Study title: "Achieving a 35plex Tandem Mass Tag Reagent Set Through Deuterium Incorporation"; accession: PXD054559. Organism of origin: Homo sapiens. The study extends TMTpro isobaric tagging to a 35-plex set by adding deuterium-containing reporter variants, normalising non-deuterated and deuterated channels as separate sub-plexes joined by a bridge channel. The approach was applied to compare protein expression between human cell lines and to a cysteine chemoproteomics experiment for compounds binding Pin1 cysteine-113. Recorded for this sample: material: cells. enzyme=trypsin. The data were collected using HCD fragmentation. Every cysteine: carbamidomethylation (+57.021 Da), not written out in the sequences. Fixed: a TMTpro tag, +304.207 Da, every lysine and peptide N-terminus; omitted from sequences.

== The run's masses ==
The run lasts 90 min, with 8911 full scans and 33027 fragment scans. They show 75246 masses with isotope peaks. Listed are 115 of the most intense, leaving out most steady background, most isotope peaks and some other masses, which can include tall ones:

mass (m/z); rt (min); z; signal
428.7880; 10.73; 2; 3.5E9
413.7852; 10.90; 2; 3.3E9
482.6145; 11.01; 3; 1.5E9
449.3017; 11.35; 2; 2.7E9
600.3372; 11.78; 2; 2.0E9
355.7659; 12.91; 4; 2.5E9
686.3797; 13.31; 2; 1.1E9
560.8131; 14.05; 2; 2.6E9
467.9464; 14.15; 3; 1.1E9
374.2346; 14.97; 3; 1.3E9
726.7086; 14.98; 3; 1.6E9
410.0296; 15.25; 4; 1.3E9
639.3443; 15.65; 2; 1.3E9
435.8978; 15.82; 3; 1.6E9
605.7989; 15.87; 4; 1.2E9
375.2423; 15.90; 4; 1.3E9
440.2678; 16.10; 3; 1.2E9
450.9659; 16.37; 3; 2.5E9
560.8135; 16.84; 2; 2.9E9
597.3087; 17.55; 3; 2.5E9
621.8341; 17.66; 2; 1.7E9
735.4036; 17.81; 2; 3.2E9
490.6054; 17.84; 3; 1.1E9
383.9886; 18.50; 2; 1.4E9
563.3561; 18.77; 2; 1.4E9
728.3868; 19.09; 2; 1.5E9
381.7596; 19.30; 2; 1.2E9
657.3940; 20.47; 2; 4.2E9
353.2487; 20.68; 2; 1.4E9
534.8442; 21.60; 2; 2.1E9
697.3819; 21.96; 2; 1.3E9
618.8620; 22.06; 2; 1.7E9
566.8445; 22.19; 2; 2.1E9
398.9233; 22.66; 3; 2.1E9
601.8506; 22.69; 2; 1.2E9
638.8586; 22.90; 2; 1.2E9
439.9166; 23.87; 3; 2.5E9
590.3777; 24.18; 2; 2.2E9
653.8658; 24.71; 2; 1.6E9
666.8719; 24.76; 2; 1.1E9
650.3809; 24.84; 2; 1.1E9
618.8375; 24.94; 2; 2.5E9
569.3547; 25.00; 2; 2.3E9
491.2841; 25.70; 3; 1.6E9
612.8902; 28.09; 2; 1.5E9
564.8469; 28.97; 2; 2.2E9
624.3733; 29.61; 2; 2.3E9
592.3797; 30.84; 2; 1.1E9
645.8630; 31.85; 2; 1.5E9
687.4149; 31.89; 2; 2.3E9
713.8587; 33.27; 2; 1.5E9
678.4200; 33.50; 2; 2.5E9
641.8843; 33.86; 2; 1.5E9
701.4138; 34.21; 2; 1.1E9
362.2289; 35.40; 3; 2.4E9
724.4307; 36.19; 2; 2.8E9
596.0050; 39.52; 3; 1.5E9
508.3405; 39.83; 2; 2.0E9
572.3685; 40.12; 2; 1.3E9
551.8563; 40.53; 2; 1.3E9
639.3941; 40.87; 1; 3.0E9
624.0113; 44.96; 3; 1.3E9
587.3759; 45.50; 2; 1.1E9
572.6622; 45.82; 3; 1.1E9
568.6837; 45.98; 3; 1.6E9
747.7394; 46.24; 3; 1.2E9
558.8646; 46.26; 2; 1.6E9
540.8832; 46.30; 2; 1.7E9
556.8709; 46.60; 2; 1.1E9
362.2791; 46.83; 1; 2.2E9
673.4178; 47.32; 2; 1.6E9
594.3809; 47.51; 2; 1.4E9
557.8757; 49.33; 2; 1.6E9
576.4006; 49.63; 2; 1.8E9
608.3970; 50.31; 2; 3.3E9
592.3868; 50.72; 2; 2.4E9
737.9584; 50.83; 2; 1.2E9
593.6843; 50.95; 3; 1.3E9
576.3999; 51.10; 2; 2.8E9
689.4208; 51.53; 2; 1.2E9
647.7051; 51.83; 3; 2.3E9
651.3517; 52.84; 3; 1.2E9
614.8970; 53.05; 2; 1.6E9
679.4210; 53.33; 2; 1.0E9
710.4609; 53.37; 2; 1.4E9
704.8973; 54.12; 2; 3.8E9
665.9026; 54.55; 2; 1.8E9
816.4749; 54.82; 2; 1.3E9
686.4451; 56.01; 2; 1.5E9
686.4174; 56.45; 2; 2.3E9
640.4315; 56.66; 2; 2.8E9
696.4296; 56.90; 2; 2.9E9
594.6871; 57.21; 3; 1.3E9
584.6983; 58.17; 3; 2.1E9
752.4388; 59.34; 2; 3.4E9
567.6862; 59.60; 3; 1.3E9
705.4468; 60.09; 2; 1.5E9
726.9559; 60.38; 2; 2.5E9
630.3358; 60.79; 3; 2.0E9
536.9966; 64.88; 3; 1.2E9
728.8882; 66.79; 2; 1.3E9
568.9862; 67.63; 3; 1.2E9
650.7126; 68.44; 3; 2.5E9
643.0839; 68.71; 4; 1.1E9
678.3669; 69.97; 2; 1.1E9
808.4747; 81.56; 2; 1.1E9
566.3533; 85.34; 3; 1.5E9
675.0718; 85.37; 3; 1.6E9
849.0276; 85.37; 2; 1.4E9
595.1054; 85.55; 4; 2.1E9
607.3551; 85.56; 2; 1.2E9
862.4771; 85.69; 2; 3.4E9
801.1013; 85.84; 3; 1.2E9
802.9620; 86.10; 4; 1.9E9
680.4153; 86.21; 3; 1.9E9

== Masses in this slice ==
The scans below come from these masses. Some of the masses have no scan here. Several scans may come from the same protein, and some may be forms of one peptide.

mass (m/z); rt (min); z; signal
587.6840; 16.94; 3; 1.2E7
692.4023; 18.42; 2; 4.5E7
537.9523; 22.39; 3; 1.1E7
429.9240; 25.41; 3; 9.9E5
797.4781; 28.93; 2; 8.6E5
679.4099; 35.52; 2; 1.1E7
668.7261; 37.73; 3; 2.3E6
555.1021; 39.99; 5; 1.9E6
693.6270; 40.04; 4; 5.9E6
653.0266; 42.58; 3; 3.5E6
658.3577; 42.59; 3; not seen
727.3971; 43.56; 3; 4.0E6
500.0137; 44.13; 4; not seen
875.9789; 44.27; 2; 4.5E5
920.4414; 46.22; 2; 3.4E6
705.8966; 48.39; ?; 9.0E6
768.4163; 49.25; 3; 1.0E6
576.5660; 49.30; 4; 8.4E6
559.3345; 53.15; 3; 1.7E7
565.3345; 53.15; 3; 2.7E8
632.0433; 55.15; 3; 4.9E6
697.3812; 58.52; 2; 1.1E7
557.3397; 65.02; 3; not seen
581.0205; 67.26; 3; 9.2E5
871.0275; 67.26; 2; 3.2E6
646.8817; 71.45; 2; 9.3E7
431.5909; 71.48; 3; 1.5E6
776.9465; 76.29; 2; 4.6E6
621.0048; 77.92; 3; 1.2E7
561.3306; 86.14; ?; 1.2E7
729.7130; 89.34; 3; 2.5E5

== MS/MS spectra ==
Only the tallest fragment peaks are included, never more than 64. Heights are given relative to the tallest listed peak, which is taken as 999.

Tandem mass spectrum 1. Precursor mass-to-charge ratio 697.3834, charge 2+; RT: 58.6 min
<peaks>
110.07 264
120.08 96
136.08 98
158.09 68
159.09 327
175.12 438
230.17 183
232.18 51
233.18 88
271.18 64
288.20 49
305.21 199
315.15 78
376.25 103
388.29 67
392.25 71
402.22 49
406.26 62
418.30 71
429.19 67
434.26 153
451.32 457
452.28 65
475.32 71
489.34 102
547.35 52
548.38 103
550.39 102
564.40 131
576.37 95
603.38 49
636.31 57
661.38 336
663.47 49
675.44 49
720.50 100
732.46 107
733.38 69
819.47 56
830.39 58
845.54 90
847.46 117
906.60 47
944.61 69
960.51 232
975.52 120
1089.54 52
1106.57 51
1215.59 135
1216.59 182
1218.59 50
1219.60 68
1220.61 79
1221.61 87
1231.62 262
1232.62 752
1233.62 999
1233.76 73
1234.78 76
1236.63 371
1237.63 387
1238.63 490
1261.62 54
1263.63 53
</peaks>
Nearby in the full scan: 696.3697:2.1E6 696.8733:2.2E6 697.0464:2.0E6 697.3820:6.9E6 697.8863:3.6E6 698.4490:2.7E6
Best match: EINWQMIR
Assignment confidence: firm, 99%
Competing matches: none close
From: Bridge-like lipid transfer protein family member 3B (BLTP3B, A0JNW5)
Ions assigned: 175.12 [y1] | 288.20 [y2] | 733.38 [y5] | 960.51 [y7] | 434.26 [b1] | 547.35 [b2] | 661.38 [b3] | 847.46 [b4] | 975.52 [b5] | 1106.57 [b6] | 158.09 [y1-NH3] | 271.18 [y2-NH3] | 402.22 [y3-NH3] | 830.39 [y6-NH3] | 1089.54 [b6-NH3] | 406.26 [a1] | 819.47 [a4] | 429.19 [int NWQ] | 159.09 [imm W] | 305.21 [cleaved tag]

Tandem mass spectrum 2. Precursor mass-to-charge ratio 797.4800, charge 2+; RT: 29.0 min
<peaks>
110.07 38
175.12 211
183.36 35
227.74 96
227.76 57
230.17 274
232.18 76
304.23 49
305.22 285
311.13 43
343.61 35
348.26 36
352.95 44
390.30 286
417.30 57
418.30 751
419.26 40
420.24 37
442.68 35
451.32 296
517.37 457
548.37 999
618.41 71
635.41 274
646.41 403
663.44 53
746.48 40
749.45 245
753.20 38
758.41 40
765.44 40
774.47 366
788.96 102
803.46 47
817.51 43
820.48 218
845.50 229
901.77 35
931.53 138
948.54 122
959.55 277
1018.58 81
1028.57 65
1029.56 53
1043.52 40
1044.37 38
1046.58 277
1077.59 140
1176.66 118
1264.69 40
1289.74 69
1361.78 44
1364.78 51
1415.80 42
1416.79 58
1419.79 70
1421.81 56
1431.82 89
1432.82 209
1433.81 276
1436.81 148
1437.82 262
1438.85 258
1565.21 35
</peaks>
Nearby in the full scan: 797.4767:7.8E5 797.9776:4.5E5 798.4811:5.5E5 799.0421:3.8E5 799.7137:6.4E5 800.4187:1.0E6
Best match: LVEQANSPK
Assignment confidence: firm, 99%
Competing matches: none close
From: Pre-mRNA-splicing factor SLU7 (SLU7, O95391)
Ions assigned: 451.32 [y1] | 548.37 [y2] | 635.41 [y3] | 749.45 [y4] | 820.48 [y5] | 948.54 [y6] | 1077.59 [y7] | 1176.66 [y8] | 418.30 [b1] | 517.37 [b2] | 646.41 [b3] | 774.47 [b4] | 845.50 [b5] | 959.55 [b6] | 1046.58 [b7] | 803.46 [y5-NH3] | 1028.57 [b7-H2O] | 1029.56 [b7-NH3] | 390.30 [a1] | 618.41 [a3] | 817.51 [a5] | 1018.58 [a7] | 788.96 [precursor-NH3 2+] | 305.22 [cleaved tag]

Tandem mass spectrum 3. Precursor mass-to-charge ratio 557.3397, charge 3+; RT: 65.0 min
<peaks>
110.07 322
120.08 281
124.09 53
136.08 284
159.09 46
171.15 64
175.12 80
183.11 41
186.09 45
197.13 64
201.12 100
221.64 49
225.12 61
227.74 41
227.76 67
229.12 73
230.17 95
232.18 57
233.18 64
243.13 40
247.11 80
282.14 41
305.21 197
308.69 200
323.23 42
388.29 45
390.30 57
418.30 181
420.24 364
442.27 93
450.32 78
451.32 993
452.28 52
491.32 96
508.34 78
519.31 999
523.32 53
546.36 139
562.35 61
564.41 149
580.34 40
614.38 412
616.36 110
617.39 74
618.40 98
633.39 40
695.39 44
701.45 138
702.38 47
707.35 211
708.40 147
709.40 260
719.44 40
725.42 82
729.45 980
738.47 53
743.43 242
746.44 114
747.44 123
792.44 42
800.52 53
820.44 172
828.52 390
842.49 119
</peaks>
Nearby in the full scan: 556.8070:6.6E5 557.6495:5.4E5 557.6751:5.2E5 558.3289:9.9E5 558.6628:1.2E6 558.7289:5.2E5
Best match: DVPLVVEYK
Assignment confidence: firm, 99%
Competing matches: none close
From: Proliferating cell nuclear antigen (PCNA, P12004)
Ions assigned: 451.32 [y1] | 614.38 [y2] | 743.43 [y3] | 842.49 [y4] | 420.24 [b1] | 519.31 [b2] | 616.36 [b3] | 729.45 [b4] | 828.52 [b5] | 725.42 [y3-H2O] | 491.32 [a2] | 701.45 [a4] | 800.52 [a5] | 197.13 [int VP] | 201.12 [int VE-CO] | 229.12 [int VE] | 136.08 [imm Y] | 305.21 [cleaved tag]

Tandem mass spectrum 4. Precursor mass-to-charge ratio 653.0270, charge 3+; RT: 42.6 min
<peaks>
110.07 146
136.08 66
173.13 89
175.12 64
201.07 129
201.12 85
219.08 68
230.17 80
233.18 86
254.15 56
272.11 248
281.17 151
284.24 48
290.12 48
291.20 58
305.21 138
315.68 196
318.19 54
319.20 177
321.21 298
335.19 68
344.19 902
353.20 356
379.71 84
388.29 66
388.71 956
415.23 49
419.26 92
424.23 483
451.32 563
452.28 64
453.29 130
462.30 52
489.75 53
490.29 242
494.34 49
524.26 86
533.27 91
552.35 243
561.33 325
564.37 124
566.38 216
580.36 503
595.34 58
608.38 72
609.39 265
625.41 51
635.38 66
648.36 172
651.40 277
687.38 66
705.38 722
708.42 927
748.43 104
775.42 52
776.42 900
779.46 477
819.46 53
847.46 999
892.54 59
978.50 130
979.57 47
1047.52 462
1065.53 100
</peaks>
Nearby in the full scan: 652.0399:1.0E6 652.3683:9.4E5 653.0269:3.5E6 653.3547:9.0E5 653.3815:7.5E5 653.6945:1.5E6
Best match: NAASGAAMSLAGAEK
Assignment confidence: firm, 99%
Competing matches: none close
From: Amino acid transporter heavy chain SLC3A2 (SLC3A2, P08195)
Ions assigned: 451.32 [y1] | 580.36 [y2] | 651.40 [y3] | 708.42 [y4] | 779.46 [y5] | 892.54 [y6] | 979.57 [y7] | 419.26 [b1] | 490.29 [b2] | 561.33 [b3] | 648.36 [b4] | 705.38 [b5] | 776.42 [b6] | 847.46 [b7] | 978.50 [b8] | 1065.53 [b9] | 687.38 [b5-H2O] | 1047.52 [b9-H2O] | 462.30 [a2] | 748.43 [a6] | 819.46 [a7] | 173.13 [int SL-CO] | 201.07 [int MS-H2O] | 201.12 [int SL] | 219.08 [int MS] | 272.11 [int AMS-H2O] | 290.12 [int AMS] | 305.21 [cleaved tag]

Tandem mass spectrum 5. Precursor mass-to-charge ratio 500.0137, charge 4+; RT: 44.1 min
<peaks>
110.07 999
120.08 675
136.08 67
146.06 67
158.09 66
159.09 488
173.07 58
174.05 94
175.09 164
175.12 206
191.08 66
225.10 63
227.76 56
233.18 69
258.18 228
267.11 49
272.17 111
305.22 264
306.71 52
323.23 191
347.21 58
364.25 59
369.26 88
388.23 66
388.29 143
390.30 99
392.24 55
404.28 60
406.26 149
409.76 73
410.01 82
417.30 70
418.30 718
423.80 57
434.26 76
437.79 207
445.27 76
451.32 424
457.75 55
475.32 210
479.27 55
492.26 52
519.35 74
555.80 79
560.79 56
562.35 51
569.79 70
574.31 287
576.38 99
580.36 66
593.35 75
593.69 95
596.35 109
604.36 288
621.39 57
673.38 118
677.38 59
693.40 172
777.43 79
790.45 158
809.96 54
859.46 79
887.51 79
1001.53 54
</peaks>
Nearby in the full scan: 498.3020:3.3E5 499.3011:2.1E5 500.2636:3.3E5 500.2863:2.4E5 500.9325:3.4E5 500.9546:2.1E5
Best match: TLEEHSHWVWNVR
Assignment confidence: firm, 99%
Competing matches: none close
From: EARP and GARP complex-interacting protein 1 (EIPR1, Q53HC9)
Ions assigned: 175.12 [y1] | 388.23 [y3] | 574.31 [y4] | 673.38 [y5] | 859.46 [y6] | 406.26 [b1] | 519.35 [b2] | 777.43 [b4] | 457.75 [b5 2+] | 1001.53 [b6] | 569.79 [b7 2+] | 158.09 [y1-NH3] | 492.26 [b6-H2O 2+] | 560.79 [b7-H2O 2+] | 110.07 [imm H] | 159.09 [imm W] | 305.22 [cleaved tag]

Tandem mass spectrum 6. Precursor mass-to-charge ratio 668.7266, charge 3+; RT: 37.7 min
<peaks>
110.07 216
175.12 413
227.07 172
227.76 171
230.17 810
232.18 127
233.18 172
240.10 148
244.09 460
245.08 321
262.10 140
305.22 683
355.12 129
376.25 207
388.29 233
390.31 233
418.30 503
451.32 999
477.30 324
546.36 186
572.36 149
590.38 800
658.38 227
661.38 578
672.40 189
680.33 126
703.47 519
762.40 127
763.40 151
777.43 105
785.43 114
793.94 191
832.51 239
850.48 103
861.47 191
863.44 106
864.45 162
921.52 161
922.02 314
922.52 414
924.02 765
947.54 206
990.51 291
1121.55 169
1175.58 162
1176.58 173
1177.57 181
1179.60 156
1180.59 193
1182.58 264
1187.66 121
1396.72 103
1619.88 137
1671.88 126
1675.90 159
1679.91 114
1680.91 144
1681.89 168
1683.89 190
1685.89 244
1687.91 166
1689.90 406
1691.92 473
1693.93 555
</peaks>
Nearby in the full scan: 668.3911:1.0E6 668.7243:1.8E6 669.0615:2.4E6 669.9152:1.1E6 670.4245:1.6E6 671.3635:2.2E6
Best match: LQDAEEMKK
Assignment confidence: firm, 99%
Competing matches: none close
From: Kinesin heavy chain isoform 5C (KIF5C, O60282)
Ions assigned: 451.32 [y1] | 672.40 [y6 2+] | 793.94 [y8 2+] | 418.30 [b1] | 546.36 [b2] | 661.38 [b3] | 861.47 [b5] | 990.51 [b6] | 1121.55 [b7] | 777.43 [b8 2+] | 785.43 [y8-NH3 2+] | 390.31 [a1] | 305.22 [cleaved tag]

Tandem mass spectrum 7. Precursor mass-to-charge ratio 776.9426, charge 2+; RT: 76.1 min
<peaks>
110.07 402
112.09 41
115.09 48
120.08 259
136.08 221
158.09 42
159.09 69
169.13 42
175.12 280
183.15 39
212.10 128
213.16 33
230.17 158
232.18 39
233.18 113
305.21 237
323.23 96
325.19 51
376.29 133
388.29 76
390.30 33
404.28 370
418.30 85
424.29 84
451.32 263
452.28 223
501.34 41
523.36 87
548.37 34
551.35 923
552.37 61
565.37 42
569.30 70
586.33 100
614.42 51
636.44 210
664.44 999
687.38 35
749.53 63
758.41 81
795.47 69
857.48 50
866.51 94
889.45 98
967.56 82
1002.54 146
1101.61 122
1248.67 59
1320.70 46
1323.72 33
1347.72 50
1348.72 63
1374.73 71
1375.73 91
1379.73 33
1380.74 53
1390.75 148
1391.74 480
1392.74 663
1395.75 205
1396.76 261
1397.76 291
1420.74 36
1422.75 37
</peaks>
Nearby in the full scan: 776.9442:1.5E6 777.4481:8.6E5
Best match: FVLMATPNLSR
Assignment confidence: firm, 99%
Competing matches: none close
From: Arf-GAP with GTPase, ANK repeat and PH domain-containing protein 1 (AGAP1, Q9UPQ3)
Ions assigned: 175.12 [y1] | 586.33 [y5] | 687.38 [y6] | 758.41 [y7] | 889.45 [y8] | 1002.54 [y9] | 1101.61 [y10] | 452.28 [b1] | 551.35 [b2] | 664.44 [b3] | 795.47 [b4] | 866.51 [b5] | 967.56 [b6] | 158.09 [y1-NH3] | 569.30 [y5-NH3] | 424.29 [a1] | 523.36 [a2] | 636.44 [a3] | 212.10 [int PN] | 213.16 [int VL] | 325.19 [int PNL] | 112.09 [imm R-NH3] | 120.08 [imm F] | 305.21 [cleaved tag]

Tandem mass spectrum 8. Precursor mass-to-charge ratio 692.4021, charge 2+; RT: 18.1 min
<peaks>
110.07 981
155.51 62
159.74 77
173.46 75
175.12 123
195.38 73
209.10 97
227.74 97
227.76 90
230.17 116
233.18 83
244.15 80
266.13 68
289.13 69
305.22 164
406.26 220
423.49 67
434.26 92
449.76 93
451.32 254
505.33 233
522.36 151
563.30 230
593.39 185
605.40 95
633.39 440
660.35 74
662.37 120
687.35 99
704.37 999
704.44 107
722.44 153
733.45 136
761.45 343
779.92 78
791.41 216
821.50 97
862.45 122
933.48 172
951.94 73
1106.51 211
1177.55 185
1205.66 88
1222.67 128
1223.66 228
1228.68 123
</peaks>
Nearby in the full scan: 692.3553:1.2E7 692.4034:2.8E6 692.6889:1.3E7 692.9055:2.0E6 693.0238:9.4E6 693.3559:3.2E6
Best match: EEVEAAK
Assignment confidence: firm, 99%
Competing matches: none close
From: UBX domain-containing protein 4 (UBXN4, Q92575)
Ions assigned: 451.32 [y1] | 522.36 [y2] | 593.39 [y3] | 722.44 [y4] | 821.50 [y5] | 434.26 [b1] | 563.30 [b2] | 662.37 [b3] | 791.41 [b4] | 862.45 [b5] | 933.48 [b6] | 505.33 [y2-NH3] | 406.26 [a1] | 305.22 [cleaved tag]
Probably mixed in: TVQQHAGETDPVTTMR [z=3] - 175.12 [y1] | 633.39 [b3] | 704.37 [y6] | 761.45 [b4] | 1106.51 [y10] | 1177.55 [y11]

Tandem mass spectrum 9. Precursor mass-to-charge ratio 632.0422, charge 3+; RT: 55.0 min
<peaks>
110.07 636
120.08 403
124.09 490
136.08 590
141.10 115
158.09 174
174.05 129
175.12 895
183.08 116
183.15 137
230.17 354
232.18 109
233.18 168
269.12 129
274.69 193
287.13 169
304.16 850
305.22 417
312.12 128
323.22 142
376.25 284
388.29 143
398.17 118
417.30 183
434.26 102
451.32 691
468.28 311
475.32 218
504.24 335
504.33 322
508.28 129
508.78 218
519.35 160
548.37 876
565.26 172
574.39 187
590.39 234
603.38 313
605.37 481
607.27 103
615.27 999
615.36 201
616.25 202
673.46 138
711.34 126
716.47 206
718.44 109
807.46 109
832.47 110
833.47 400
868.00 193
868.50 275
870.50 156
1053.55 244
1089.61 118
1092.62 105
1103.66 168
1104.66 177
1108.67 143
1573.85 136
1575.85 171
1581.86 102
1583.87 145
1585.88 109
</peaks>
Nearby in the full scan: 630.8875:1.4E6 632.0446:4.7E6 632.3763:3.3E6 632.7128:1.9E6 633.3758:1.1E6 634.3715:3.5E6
Best match: no peptide assigned

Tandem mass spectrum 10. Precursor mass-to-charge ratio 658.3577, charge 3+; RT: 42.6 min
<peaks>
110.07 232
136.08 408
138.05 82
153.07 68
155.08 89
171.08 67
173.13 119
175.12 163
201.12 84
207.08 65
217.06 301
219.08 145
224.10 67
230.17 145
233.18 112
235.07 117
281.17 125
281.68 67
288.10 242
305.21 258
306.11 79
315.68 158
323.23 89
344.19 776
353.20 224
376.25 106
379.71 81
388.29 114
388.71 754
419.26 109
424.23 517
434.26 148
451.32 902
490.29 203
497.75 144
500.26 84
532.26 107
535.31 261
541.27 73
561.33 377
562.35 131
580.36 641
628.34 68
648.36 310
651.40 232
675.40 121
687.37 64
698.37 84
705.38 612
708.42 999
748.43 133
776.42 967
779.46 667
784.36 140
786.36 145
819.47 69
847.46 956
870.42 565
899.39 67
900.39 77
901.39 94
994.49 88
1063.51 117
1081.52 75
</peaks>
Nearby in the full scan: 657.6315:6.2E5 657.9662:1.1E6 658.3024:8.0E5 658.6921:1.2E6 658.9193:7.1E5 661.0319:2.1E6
Relative to scan 4, this peptide measures about 15.99 Da heavier. The peaks in common include that scan's b5, b6, b7, y1, y2, y3, y4 and y5. Shifted by that mass: scan 4's b8 to 994.49, b9 to 1081.52.
Best match: NAASGAAM[+15.9949]SLAGAEK
Assignment confidence: firm, 99%
Competing matches: none close
From: Amino acid transporter heavy chain SLC3A2 (SLC3A2, P08195)
Ions assigned: 451.32 [y1] | 580.36 [y2] | 651.40 [y3] | 708.42 [y4] | 779.46 [y5] | 419.26 [b1] | 490.29 [b2] | 561.33 [b3] | 648.36 [b4] | 705.38 [b5] | 776.42 [b6] | 847.46 [b7] | 994.49 [b8] | 1081.52 [b9] | 562.35 [y2-H2O] | 281.68 [y2-H2O 2+] | 687.37 [b5-H2O] | 1063.51 [b9-H2O] | 748.43 [a6] | 819.47 [a7] | 173.13 [int SL-CO] | 201.12 [int SL] | 207.08 [int M[+15.9949]S-CO] | 217.06 [int M[+15.9949]S-H2O] | 219.08 [int AM[+15.9949]] | 235.07 [int M[+15.9949]S] | 288.10 [int AM[+15.9949]S-H2O] | 306.11 [int AM[+15.9949]S] | 305.21 [cleaved tag]

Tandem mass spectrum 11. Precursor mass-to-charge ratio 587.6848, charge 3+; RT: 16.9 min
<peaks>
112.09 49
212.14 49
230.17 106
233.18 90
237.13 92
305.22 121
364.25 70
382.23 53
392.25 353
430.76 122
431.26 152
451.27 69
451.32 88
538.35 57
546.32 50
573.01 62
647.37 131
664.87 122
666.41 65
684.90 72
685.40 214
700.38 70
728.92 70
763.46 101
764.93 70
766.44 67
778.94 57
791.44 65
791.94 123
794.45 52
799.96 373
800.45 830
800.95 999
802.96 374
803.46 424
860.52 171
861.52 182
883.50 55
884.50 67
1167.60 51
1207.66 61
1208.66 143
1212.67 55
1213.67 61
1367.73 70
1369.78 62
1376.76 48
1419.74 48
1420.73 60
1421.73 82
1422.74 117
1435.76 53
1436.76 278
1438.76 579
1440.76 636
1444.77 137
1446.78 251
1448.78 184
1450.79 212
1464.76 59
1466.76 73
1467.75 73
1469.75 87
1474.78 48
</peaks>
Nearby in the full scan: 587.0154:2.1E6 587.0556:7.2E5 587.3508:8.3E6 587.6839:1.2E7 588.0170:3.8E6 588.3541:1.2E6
Best match: SPGTPRPPGASK at M+1
Assignment confidence: good, 90%
Competing matches: none close
From: Coiled-coil domain-containing protein 9 (CCDC9, Q9Y3X0)
Ions assigned: 451.32 [y1] | 538.35 [y2] | 666.41 [y4] | 763.46 [y5] | 382.23 [y5 2+] | 860.52 [y6] | 430.76 [y6 2+] | 684.90 [y11 2+] | 392.25 [b1] | 546.32 [b3] | 647.37 [b4] | 883.50 [b6-NH3] | 364.25 [a1] | 112.09 [imm R-NH3] | 305.22 [cleaved tag] | 431.26 [y6 2+ isotope] | 685.40 [y11 2+ isotope] | 861.52 [y6 isotope] | 884.50 [b6-NH3 isotope]

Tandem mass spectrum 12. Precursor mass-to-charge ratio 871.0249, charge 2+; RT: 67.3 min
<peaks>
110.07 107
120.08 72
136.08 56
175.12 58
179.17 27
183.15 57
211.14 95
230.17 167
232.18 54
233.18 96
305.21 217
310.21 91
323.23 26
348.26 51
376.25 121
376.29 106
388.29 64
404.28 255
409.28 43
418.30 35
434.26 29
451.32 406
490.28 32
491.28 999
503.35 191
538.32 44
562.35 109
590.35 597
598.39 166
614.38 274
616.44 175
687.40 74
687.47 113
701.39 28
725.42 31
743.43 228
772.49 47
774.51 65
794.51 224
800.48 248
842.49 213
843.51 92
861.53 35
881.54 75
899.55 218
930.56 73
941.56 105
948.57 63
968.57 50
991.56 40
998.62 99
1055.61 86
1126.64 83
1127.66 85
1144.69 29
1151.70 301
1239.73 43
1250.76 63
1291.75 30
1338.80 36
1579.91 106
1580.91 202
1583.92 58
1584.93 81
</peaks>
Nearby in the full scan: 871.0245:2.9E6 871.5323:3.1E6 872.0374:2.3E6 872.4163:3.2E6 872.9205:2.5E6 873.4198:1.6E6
Compared with scan 3, this peptide measures about 71.04 Da heavier. The peaks in common include scan 3's y1, y2, y3 and y4. Moved by the same mass: scan 3's b1 to 491.28 (b2 here), b2 to 590.35 (b3 here), b3 to 687.40 (b4 here), b4 to 800.48 (b5 here), b5 to 899.55 (b6 here).
Best match: ADVPLVVEYK
Assignment confidence: firm, 99%
Competing matches: none close
From: Proliferating cell nuclear antigen (PCNA, P12004)
Ions assigned: 451.32 [y1] | 614.38 [y2] | 743.43 [y3] | 842.49 [y4] | 941.56 [y5] | 1151.70 [y7] | 1250.76 [y8] | 376.25 [b1] | 491.28 [b2] | 590.35 [b3] | 687.40 [b4] | 800.48 [b5] | 899.55 [b6] | 998.62 [b7] | 1127.66 [b8] | 725.42 [y3-H2O] | 881.54 [b6-H2O] | 348.26 [a1] | 562.35 [a3] | 772.49 [a5] | 183.15 [int PL-CO] | 211.14 [int PL] | 310.21 [int VPL] | 409.28 [int VPLV] | 538.32 [int PLVVE] | 701.39 [int PLVVEY] | 136.08 [imm Y] | 305.21 [cleaved tag]

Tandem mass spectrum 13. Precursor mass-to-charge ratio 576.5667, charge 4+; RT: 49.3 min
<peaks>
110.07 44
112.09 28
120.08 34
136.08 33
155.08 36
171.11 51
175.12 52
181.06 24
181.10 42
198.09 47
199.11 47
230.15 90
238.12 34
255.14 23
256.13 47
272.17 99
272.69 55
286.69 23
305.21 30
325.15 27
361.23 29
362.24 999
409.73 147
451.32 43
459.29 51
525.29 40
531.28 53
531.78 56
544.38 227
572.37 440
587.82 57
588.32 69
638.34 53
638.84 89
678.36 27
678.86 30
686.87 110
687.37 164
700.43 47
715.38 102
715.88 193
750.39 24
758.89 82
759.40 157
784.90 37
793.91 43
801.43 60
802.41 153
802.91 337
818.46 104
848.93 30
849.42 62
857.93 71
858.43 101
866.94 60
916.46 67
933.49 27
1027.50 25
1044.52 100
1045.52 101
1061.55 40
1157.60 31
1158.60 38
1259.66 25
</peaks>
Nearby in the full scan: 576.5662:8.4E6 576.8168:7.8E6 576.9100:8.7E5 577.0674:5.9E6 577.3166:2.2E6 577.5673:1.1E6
Best match: GPIQSSGPTIQDYLNRPR
Assignment confidence: good, 90%
Competing matches: none close
Ions assigned: 175.12 [y1] | 272.17 [y2] | 818.46 [y6] | 409.73 [y6 2+] | 933.49 [y7] | 1061.55 [y8] | 531.28 [y8 2+] | 587.82 [y9 2+] | 638.34 [y10 2+] | 686.87 [y11 2+] | 715.38 [y12 2+] | 758.89 [y13 2+] | 802.41 [y14 2+] | 362.24 [b1] | 459.29 [b2] | 572.37 [b3] | 700.43 [b4] | 255.14 [y2-NH3] | 525.29 [y4-NH3] | 801.43 [y6-NH3] | 916.46 [y7-NH3] | 1044.52 [y8-NH3] | 1157.60 [y9-NH3] | 678.36 [y11-NH3 2+] | 793.91 [y14-NH3 2+] | 857.93 [y15-NH3 2+] | 544.38 [a3] | 155.08 [int GP] | 171.11 [int PT-CO] | 181.10 [int PT-H2O] | 199.11 [int PT] | 238.12 [int GPT-H2O] | 256.13 [int GPT] | 112.09 [imm R-NH3] | 136.08 [imm Y] | 305.21 [cleaved tag] | 531.78 [y8 2+ isotope] | 588.32 [y9 2+ isotope] | 678.86 [y11-NH3 2+ isotope] | 687.37 [y11 2+ isotope] | 858.43 [y15-NH3 2+ isotope] | 1045.52 [y8-NH3 isotope] | 1158.60 [y9-NH3 isotope]

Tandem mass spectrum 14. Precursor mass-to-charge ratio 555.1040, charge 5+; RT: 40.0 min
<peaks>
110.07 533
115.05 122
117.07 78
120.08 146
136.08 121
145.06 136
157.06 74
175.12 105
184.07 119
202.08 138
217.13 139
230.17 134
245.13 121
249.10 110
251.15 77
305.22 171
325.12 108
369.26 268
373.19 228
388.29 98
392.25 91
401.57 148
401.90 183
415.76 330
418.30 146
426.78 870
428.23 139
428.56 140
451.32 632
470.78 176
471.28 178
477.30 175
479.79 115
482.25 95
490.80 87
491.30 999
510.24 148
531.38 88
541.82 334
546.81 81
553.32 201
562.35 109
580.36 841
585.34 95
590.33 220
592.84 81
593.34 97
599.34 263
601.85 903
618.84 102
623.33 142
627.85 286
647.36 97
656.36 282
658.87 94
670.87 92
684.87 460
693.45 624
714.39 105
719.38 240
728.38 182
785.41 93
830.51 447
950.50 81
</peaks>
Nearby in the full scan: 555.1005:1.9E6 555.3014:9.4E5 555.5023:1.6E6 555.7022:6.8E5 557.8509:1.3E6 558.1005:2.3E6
Best match: KDEESGGGSNPFQHLEK
Assignment confidence: firm, 99%
Competing matches: none close
From: Coatomer subunit gamma-1 (COPG1, Q9Y678)
Ions assigned: 451.32 [y1] | 580.36 [y2] | 693.45 [y3] | 830.51 [y4] | 415.76 [y4 2+] | 479.79 [y5 2+] | 553.32 [y6 2+] | 601.85 [y7 2+] | 401.57 [y7 3+] | 658.87 [y8 2+] | 369.26 [b1 2+] | 426.78 [b2 2+] | 491.30 [b3 2+] | 599.34 [b5 2+] | 627.85 [b6 2+] | 656.36 [b7 2+] | 684.87 [b8 2+] | 728.38 [b9 2+] | 785.41 [b10 2+] | 562.35 [y2-H2O] | 470.78 [y5-H2O 2+] | 471.28 [y5-NH3 2+] | 592.84 [y7-H2O 2+] | 593.34 [y7-NH3 2+] | 546.81 [b4-H2O 2+] | 590.33 [b5-H2O 2+] | 618.84 [b6-H2O 2+] | 719.38 [b9-H2O 2+] | 115.05 [int GG] | 117.07 [int SG-CO] | 145.06 [int SG] | 184.07 [int SN-H2O] | 202.08 [int SN] | 217.13 [int PF-CO] | 245.13 [int PF] | 251.15 [int HL] | 373.19 [int PFQ] | 510.24 [int PFQH] | 623.33 [int PFQHL] | 110.07 [imm H] | 120.08 [imm F] | 305.22 [cleaved tag] | 401.90 [y7 3+ isotope]

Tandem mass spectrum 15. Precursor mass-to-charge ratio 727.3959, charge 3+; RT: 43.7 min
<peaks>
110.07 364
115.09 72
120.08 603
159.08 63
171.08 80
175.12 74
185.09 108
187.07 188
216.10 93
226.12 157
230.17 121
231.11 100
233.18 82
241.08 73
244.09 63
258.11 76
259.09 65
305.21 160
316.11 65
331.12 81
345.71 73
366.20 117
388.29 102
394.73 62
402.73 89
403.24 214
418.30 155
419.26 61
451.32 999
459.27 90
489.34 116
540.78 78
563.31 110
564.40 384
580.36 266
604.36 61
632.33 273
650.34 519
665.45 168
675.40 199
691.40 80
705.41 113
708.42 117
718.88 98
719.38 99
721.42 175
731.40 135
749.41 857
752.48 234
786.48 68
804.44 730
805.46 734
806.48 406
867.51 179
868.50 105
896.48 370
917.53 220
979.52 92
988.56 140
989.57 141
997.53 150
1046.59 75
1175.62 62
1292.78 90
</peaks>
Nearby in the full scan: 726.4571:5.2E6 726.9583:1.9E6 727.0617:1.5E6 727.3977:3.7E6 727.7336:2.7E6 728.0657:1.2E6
Best match: NGSSVFTTSQDSTLK
Assignment confidence: firm, 99%
Competing matches: none close
From: Protein FAN (NSMAF, Q92636)
Ions assigned: 451.32 [y1] | 564.40 [y2] | 665.45 [y3] | 752.48 [y4] | 867.51 [y5] | 419.26 [b1] | 563.31 [b3] | 650.34 [b4] | 749.41 [b5] | 896.48 [b6] | 997.53 [b7] | 632.33 [b4-H2O] | 731.40 [b5-H2O] | 979.52 [b7-H2O] | 721.42 [a5] | 216.10 [int SQ] | 244.09 [int QD] | 331.12 [int SQD] | 120.08 [imm F] | 305.21 [cleaved tag]

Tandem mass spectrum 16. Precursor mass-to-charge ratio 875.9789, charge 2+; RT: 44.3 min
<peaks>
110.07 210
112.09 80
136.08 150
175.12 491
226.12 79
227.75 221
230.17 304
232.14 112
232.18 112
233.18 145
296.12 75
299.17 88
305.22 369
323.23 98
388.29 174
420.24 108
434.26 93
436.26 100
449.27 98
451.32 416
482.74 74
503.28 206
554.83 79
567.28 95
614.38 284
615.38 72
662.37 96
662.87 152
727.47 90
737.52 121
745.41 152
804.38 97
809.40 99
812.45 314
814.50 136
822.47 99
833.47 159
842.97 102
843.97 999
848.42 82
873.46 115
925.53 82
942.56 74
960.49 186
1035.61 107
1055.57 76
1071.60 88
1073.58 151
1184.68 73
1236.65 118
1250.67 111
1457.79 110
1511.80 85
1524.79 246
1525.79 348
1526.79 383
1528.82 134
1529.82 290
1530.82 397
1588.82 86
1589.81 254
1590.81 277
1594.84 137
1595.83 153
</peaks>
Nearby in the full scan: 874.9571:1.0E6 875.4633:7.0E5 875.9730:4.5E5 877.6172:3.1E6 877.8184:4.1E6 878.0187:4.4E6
Best match: M[+15.9949]DIEQSLYK
Assignment confidence: good, 90%
Competing matches: none close
From: SWI/SNF-related matrix-associated actin-dependent regulator of chromatin subfamily A member 1 (SMARCA1, P28370)
Ions assigned: 451.32 [y1] | 614.38 [y2] | 727.47 [y3] | 814.50 [y4] | 942.56 [y5] | 1071.60 [y6] | 1184.68 [y7] | 567.28 [b2] | 809.40 [b4] | 925.53 [y5-NH3] | 503.28 [b2-CH4SO] | 745.41 [b4-CH4SO] | 873.46 [b5-CH4SO] | 1073.58 [b7-CH4SO] | 1236.65 [b8-CH4SO] | 136.08 [imm Y] | 305.22 [cleaved tag]

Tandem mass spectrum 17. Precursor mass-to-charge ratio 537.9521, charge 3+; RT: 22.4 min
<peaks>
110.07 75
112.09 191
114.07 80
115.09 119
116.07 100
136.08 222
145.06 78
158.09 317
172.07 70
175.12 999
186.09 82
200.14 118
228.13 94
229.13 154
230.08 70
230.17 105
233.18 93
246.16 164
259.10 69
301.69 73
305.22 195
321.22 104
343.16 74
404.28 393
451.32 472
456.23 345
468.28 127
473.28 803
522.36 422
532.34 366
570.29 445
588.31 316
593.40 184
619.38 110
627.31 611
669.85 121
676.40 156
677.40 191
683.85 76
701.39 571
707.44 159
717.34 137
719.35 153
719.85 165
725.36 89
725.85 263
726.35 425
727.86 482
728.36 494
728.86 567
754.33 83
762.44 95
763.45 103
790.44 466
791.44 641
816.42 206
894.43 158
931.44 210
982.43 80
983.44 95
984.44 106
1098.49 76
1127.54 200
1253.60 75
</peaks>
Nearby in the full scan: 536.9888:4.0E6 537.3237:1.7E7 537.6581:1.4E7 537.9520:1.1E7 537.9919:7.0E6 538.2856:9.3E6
Best match: YGRDDIDNIAR
Assignment confidence: firm, 99%
Competing matches: none close
From: SWI/SNF-related matrix-associated actin-dependent regulator of chromatin subfamily A member 1 (SMARCA1, P28370)
Ions assigned: 175.12 [y1] | 246.16 [y2] | 473.28 [y4] | 588.31 [y5] | 701.39 [y6] | 816.42 [y7] | 931.44 [y8] | 468.28 [b1] | 456.23 [b5 2+] | 570.29 [b7 2+] | 1253.60 [b8] | 627.31 [b8 2+] | 683.85 [b9 2+] | 158.09 [y1-NH3] | 229.13 [y2-NH3] | 1127.54 [y10-NH3] | 894.43 [b5-NH3] | 200.14 [int NI-CO] | 228.13 [int NI] | 230.08 [int DN] | 343.16 [int IDN] | 112.09 [imm R-NH3] | 136.08 [imm Y] | 305.22 [cleaved tag]

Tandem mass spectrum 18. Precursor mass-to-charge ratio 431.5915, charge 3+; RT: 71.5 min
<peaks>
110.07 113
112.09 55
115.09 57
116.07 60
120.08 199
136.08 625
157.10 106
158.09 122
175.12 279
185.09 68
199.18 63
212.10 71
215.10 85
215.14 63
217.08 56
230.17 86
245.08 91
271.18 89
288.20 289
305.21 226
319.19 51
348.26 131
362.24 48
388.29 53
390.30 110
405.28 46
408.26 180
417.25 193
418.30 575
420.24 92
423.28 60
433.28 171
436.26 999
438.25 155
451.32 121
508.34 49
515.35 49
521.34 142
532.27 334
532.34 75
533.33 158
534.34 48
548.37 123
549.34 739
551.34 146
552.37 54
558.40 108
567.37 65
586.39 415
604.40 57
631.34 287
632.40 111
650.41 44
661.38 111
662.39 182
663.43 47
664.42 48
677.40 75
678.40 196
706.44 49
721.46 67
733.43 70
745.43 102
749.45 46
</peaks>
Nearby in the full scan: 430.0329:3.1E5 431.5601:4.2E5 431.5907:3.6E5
Best match: MLLVDELR
Assignment confidence: firm, 99%
Competing matches: none close
From: ADP-ribosylation factor 4 (ARF4, P18085)
Ions assigned: 175.12 [y1] | 288.20 [y2] | 417.25 [y3] | 532.27 [y4] | 631.34 [y5] | 436.26 [b1] | 549.34 [b2] | 158.09 [y1-NH3] | 271.18 [y2-NH3] | 408.26 [a1] | 521.34 [a2] | 112.09 [imm R-NH3] | 305.21 [cleaved tag]

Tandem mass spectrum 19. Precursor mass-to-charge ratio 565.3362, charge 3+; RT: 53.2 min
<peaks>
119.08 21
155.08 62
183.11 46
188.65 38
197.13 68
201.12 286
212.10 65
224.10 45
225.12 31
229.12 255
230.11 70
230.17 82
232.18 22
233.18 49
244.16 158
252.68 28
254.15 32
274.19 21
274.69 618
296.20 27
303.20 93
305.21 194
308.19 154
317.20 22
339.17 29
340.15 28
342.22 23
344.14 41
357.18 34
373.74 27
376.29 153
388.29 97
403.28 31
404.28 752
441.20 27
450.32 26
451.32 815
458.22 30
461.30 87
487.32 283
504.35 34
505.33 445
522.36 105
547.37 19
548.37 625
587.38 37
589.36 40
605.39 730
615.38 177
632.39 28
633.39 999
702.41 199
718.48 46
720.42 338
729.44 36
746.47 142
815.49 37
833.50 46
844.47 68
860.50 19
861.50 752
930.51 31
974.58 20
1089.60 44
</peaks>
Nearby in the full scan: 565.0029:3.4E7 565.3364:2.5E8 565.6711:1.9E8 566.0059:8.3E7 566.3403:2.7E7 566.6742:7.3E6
Best match: VTQLDLDGPK
Assignment confidence: firm, 99%
Competing matches: none close
From: 28 kDa heat- and acid-stable phosphoprotein (PDAP1, Q13442)
Ions assigned: 451.32 [y1] | 548.37 [y2] | 274.69 [y2 2+] | 605.39 [y3] | 303.20 [y3 2+] | 720.42 [y4] | 833.50 [y5] | 404.28 [b1] | 505.33 [b2] | 633.39 [b3] | 746.47 [b4] | 861.50 [b5] | 974.58 [b6] | 1089.60 [b7] | 587.38 [y3-H2O] | 702.41 [y4-H2O] | 815.49 [y5-H2O] | 930.51 [y6-H2O] | 487.32 [b2-H2O] | 615.38 [b3-H2O] | 729.44 [b4-NH3] | 844.47 [b5-NH3] | 376.29 [a1] | 718.48 [a4] | 155.08 [int GP] | 201.12 [int LD-CO] | 212.10 [int TQ-H2O] | 229.12 [int LD] | 230.11 [int TQ] | 344.14 [int DLD] | 357.18 [int QLD] | 458.22 [int TQLD] | 305.21 [cleaved tag]

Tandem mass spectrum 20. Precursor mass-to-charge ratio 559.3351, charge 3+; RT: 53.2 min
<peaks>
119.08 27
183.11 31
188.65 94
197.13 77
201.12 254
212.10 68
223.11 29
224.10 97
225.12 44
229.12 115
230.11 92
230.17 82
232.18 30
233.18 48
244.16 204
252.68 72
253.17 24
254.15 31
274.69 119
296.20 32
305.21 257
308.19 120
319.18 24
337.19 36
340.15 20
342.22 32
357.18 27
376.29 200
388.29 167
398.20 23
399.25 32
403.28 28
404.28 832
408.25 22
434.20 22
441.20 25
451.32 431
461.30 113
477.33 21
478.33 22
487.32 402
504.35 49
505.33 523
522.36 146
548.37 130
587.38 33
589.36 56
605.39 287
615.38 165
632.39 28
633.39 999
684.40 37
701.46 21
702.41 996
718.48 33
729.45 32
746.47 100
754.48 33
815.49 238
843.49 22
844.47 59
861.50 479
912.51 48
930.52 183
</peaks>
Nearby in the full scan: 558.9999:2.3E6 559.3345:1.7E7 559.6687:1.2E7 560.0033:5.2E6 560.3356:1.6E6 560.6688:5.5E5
Compared with scan 19, this peptide measures about 18.00 Da lighter. Recurring here: scan 19's b2, b3, b4, b5, y1, y2, y2 2+ and y3. Shifted by that mass: that scan's y4 to 702.41, y5 to 815.49.
Best match: VTQLDLD[-18.0106]GPK
Assignment confidence: good, 90%
Competing matches: none close
From: 28 kDa heat- and acid-stable phosphoprotein (PDAP1, Q13442)
Ions assigned: 451.32 [y1] | 548.37 [y2] | 274.69 [y2 2+] | 605.39 [y3] | 702.41 [y4] | 815.49 [y5] | 408.25 [y5 2+] | 930.52 [y6] | 404.28 [b1] | 505.33 [b2] | 633.39 [b3] | 746.47 [b4] | 861.50 [b5] | 587.38 [y3-H2O] | 684.40 [y4-H2O] | 399.25 [y5-H2O 2+] | 912.51 [y6-H2O] | 487.32 [b2-H2O] | 615.38 [b3-H2O] | 729.45 [b4-NH3] | 843.49 [b5-H2O] | 844.47 [b5-NH3] | 376.29 [a1] | 477.33 [a2] | 718.48 [a4] | 201.12 [int LD-CO] | 212.10 [int TQ-H2O] | 229.12 [int LD] | 230.11 [int TQ] | 357.18 [int QLD] | 305.21 [cleaved tag]

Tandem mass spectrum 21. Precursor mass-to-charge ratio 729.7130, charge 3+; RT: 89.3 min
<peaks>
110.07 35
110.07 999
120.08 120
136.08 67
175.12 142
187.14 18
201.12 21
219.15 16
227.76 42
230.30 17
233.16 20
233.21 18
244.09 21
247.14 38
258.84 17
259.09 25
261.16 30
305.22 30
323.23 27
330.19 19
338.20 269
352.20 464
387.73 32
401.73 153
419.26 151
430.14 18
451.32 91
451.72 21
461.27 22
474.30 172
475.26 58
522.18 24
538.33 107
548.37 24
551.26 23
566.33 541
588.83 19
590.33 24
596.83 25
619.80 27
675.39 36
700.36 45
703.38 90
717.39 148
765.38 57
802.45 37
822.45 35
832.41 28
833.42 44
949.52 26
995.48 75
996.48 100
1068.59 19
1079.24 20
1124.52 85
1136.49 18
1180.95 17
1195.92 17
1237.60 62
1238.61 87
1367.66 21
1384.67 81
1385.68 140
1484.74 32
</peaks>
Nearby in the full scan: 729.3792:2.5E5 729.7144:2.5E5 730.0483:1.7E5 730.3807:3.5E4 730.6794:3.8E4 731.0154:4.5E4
Best match: no reliable match

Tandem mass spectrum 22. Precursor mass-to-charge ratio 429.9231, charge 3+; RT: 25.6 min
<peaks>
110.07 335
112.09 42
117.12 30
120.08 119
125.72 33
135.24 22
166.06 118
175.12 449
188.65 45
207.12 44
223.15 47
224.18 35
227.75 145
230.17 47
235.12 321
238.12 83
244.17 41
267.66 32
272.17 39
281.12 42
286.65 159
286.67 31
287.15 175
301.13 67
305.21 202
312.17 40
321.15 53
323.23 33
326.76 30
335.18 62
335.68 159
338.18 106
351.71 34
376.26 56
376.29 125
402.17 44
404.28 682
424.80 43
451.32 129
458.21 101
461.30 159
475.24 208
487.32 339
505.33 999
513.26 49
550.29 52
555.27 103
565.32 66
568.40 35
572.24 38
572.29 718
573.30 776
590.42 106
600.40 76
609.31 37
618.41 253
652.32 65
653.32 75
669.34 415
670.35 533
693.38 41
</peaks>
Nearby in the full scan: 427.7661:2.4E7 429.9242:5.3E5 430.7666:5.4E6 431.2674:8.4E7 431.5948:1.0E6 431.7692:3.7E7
Best match: VTLPPHYR at M+1
Assignment confidence: firm, 99%
Competing matches: none close
From: Large ribosomal subunit protein uL24m (MRPL24, Q96A35)
Ions assigned: 175.12 [y1] | 338.18 [y2] | 475.24 [y3] | 238.12 [y3 2+] | 572.29 [y4] | 286.65 [y4 2+] | 669.34 [y5] | 335.18 [y5 2+] | 404.28 [b1] | 505.33 [b2] | 618.41 [b3] | 321.15 [y2-NH3] | 458.21 [y3-NH3] | 555.27 [y4-NH3] | 652.32 [y5-NH3] | 487.32 [b2-H2O] | 600.40 [b3-H2O] | 376.29 [a1] | 590.42 [a3] | 207.12 [int PH-CO] | 235.12 [int PH] | 301.13 [int HY] | 110.07 [imm H] | 112.09 [imm R-NH3] | 305.21 [cleaved tag] | 287.15 [y4 2+ isotope] | 335.68 [y5 2+ isotope] | 573.30 [y4 isotope] | 653.32 [y5-NH3 isotope] | 670.35 [y5 isotope]

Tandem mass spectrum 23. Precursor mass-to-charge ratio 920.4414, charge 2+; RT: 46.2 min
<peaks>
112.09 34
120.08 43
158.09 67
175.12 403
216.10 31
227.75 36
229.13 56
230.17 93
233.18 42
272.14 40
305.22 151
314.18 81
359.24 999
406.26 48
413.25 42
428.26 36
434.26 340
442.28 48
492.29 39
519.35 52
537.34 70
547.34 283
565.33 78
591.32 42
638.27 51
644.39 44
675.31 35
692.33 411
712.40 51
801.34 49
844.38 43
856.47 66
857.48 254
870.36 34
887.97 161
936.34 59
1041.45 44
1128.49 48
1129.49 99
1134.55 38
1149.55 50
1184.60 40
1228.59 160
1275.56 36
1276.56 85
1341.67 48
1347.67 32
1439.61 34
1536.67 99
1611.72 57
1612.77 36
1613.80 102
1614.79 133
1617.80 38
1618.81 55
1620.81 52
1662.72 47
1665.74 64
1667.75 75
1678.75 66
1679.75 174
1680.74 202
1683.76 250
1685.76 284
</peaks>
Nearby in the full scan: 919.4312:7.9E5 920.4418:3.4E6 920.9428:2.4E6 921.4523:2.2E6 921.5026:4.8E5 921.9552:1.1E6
Best match: PYFSSFDSGASTNR
Assignment confidence: fair, 70%
Competing matches: none close
From: Nucleoporin NUP42 (NUP42, O15504), if the peptide is right
Ions assigned: 175.12 [y1] | 692.33 [y7] | 1041.45 [y10] | 1128.49 [y11] | 1275.56 [y12] | 638.27 [y12 2+] | 565.33 [b2] | 712.40 [b3] | 158.09 [y1-NH3] | 272.14 [y2-NH3] | 675.31 [y7-NH3] | 537.34 [a2] | 216.10 [int SGA] | 112.09 [imm R-NH3] | 120.08 [imm F] | 305.22 [cleaved tag]

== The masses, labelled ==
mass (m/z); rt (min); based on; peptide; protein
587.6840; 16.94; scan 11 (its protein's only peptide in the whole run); SPGTPRPPGASK at M+1; CCDC9 (rests on one peptide)
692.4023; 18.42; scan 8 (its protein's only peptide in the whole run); EEVEAAK; UBXN4 (rests on one peptide)
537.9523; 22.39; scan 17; YGRDDIDNIAR; SMARCA1
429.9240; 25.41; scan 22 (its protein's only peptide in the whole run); VTLPPHYR at M+1; MRPL24 (rests on one peptide)
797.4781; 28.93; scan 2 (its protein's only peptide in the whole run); LVEQANSPK; SLU7 (rests on one peptide)
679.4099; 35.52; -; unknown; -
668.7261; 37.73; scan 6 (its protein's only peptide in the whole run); LQDAEEMKK; KIF5C (rests on one peptide)
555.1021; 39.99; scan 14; KDEESGGGSNPFQHLEK; COPG1
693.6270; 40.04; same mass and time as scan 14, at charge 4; KDEESGGGSNPFQHLEK; COPG1
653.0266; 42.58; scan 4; NAASGAAMSLAGAEK; SLC3A2
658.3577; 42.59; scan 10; NAASGAAM[+15.9949]SLAGAEK; SLC3A2
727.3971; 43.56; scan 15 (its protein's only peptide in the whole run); NGSSVFTTSQDSTLK; NSMAF (rests on one peptide)
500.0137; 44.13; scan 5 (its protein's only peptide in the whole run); TLEEHSHWVWNVR; EIPR1 (rests on one peptide)
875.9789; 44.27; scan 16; M[+15.9949]DIEQSLYK; SMARCA1
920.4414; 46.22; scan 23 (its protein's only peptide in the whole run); PYFSSFDSGASTNR (uncertain); NUP42, if the peptide is right (rests on one peptide)
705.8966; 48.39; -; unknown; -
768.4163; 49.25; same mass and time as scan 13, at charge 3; GPIQSSGPTIQDYLNRPR; -
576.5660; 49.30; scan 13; GPIQSSGPTIQDYLNRPR; -
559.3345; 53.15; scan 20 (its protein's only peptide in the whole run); VTQLDLD[-18.0106]GPK; PDAP1 (rests on one peptide)
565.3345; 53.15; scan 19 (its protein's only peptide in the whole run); VTQLDLDGPK; PDAP1 (rests on one peptide)
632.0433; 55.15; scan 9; unknown; -
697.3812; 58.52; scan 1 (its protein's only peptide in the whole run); EINWQMIR; BLTP3B (rests on one peptide)
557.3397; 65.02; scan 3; DVPLVVEYK; PCNA
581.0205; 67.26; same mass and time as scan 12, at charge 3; ADVPLVVEYK; PCNA
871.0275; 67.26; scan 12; ADVPLVVEYK; PCNA
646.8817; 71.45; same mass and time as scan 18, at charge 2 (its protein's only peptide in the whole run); MLLVDELR; ARF4 (rests on one peptide)
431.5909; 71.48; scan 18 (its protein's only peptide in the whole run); MLLVDELR; ARF4 (rests on one peptide)
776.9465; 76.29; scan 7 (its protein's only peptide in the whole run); FVLMATPNLSR; AGAP1 (rests on one peptide)
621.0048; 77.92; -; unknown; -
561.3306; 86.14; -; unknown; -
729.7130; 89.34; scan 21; unknown; -

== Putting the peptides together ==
- Scans 3 and 12: 2 peptides of Proliferating cell nuclear antigen (PCNA, P12004). These scans cover residues 231-240 of its 261 residues.
- Scans 16 and 17: 2 peptides of SWI/SNF-related matrix-associated actin-dependent regulator of chromatin subfamily A member 1 (SMARCA1, P28370). These scans cover residues 708-716 and 863-873 of its 1042 residues.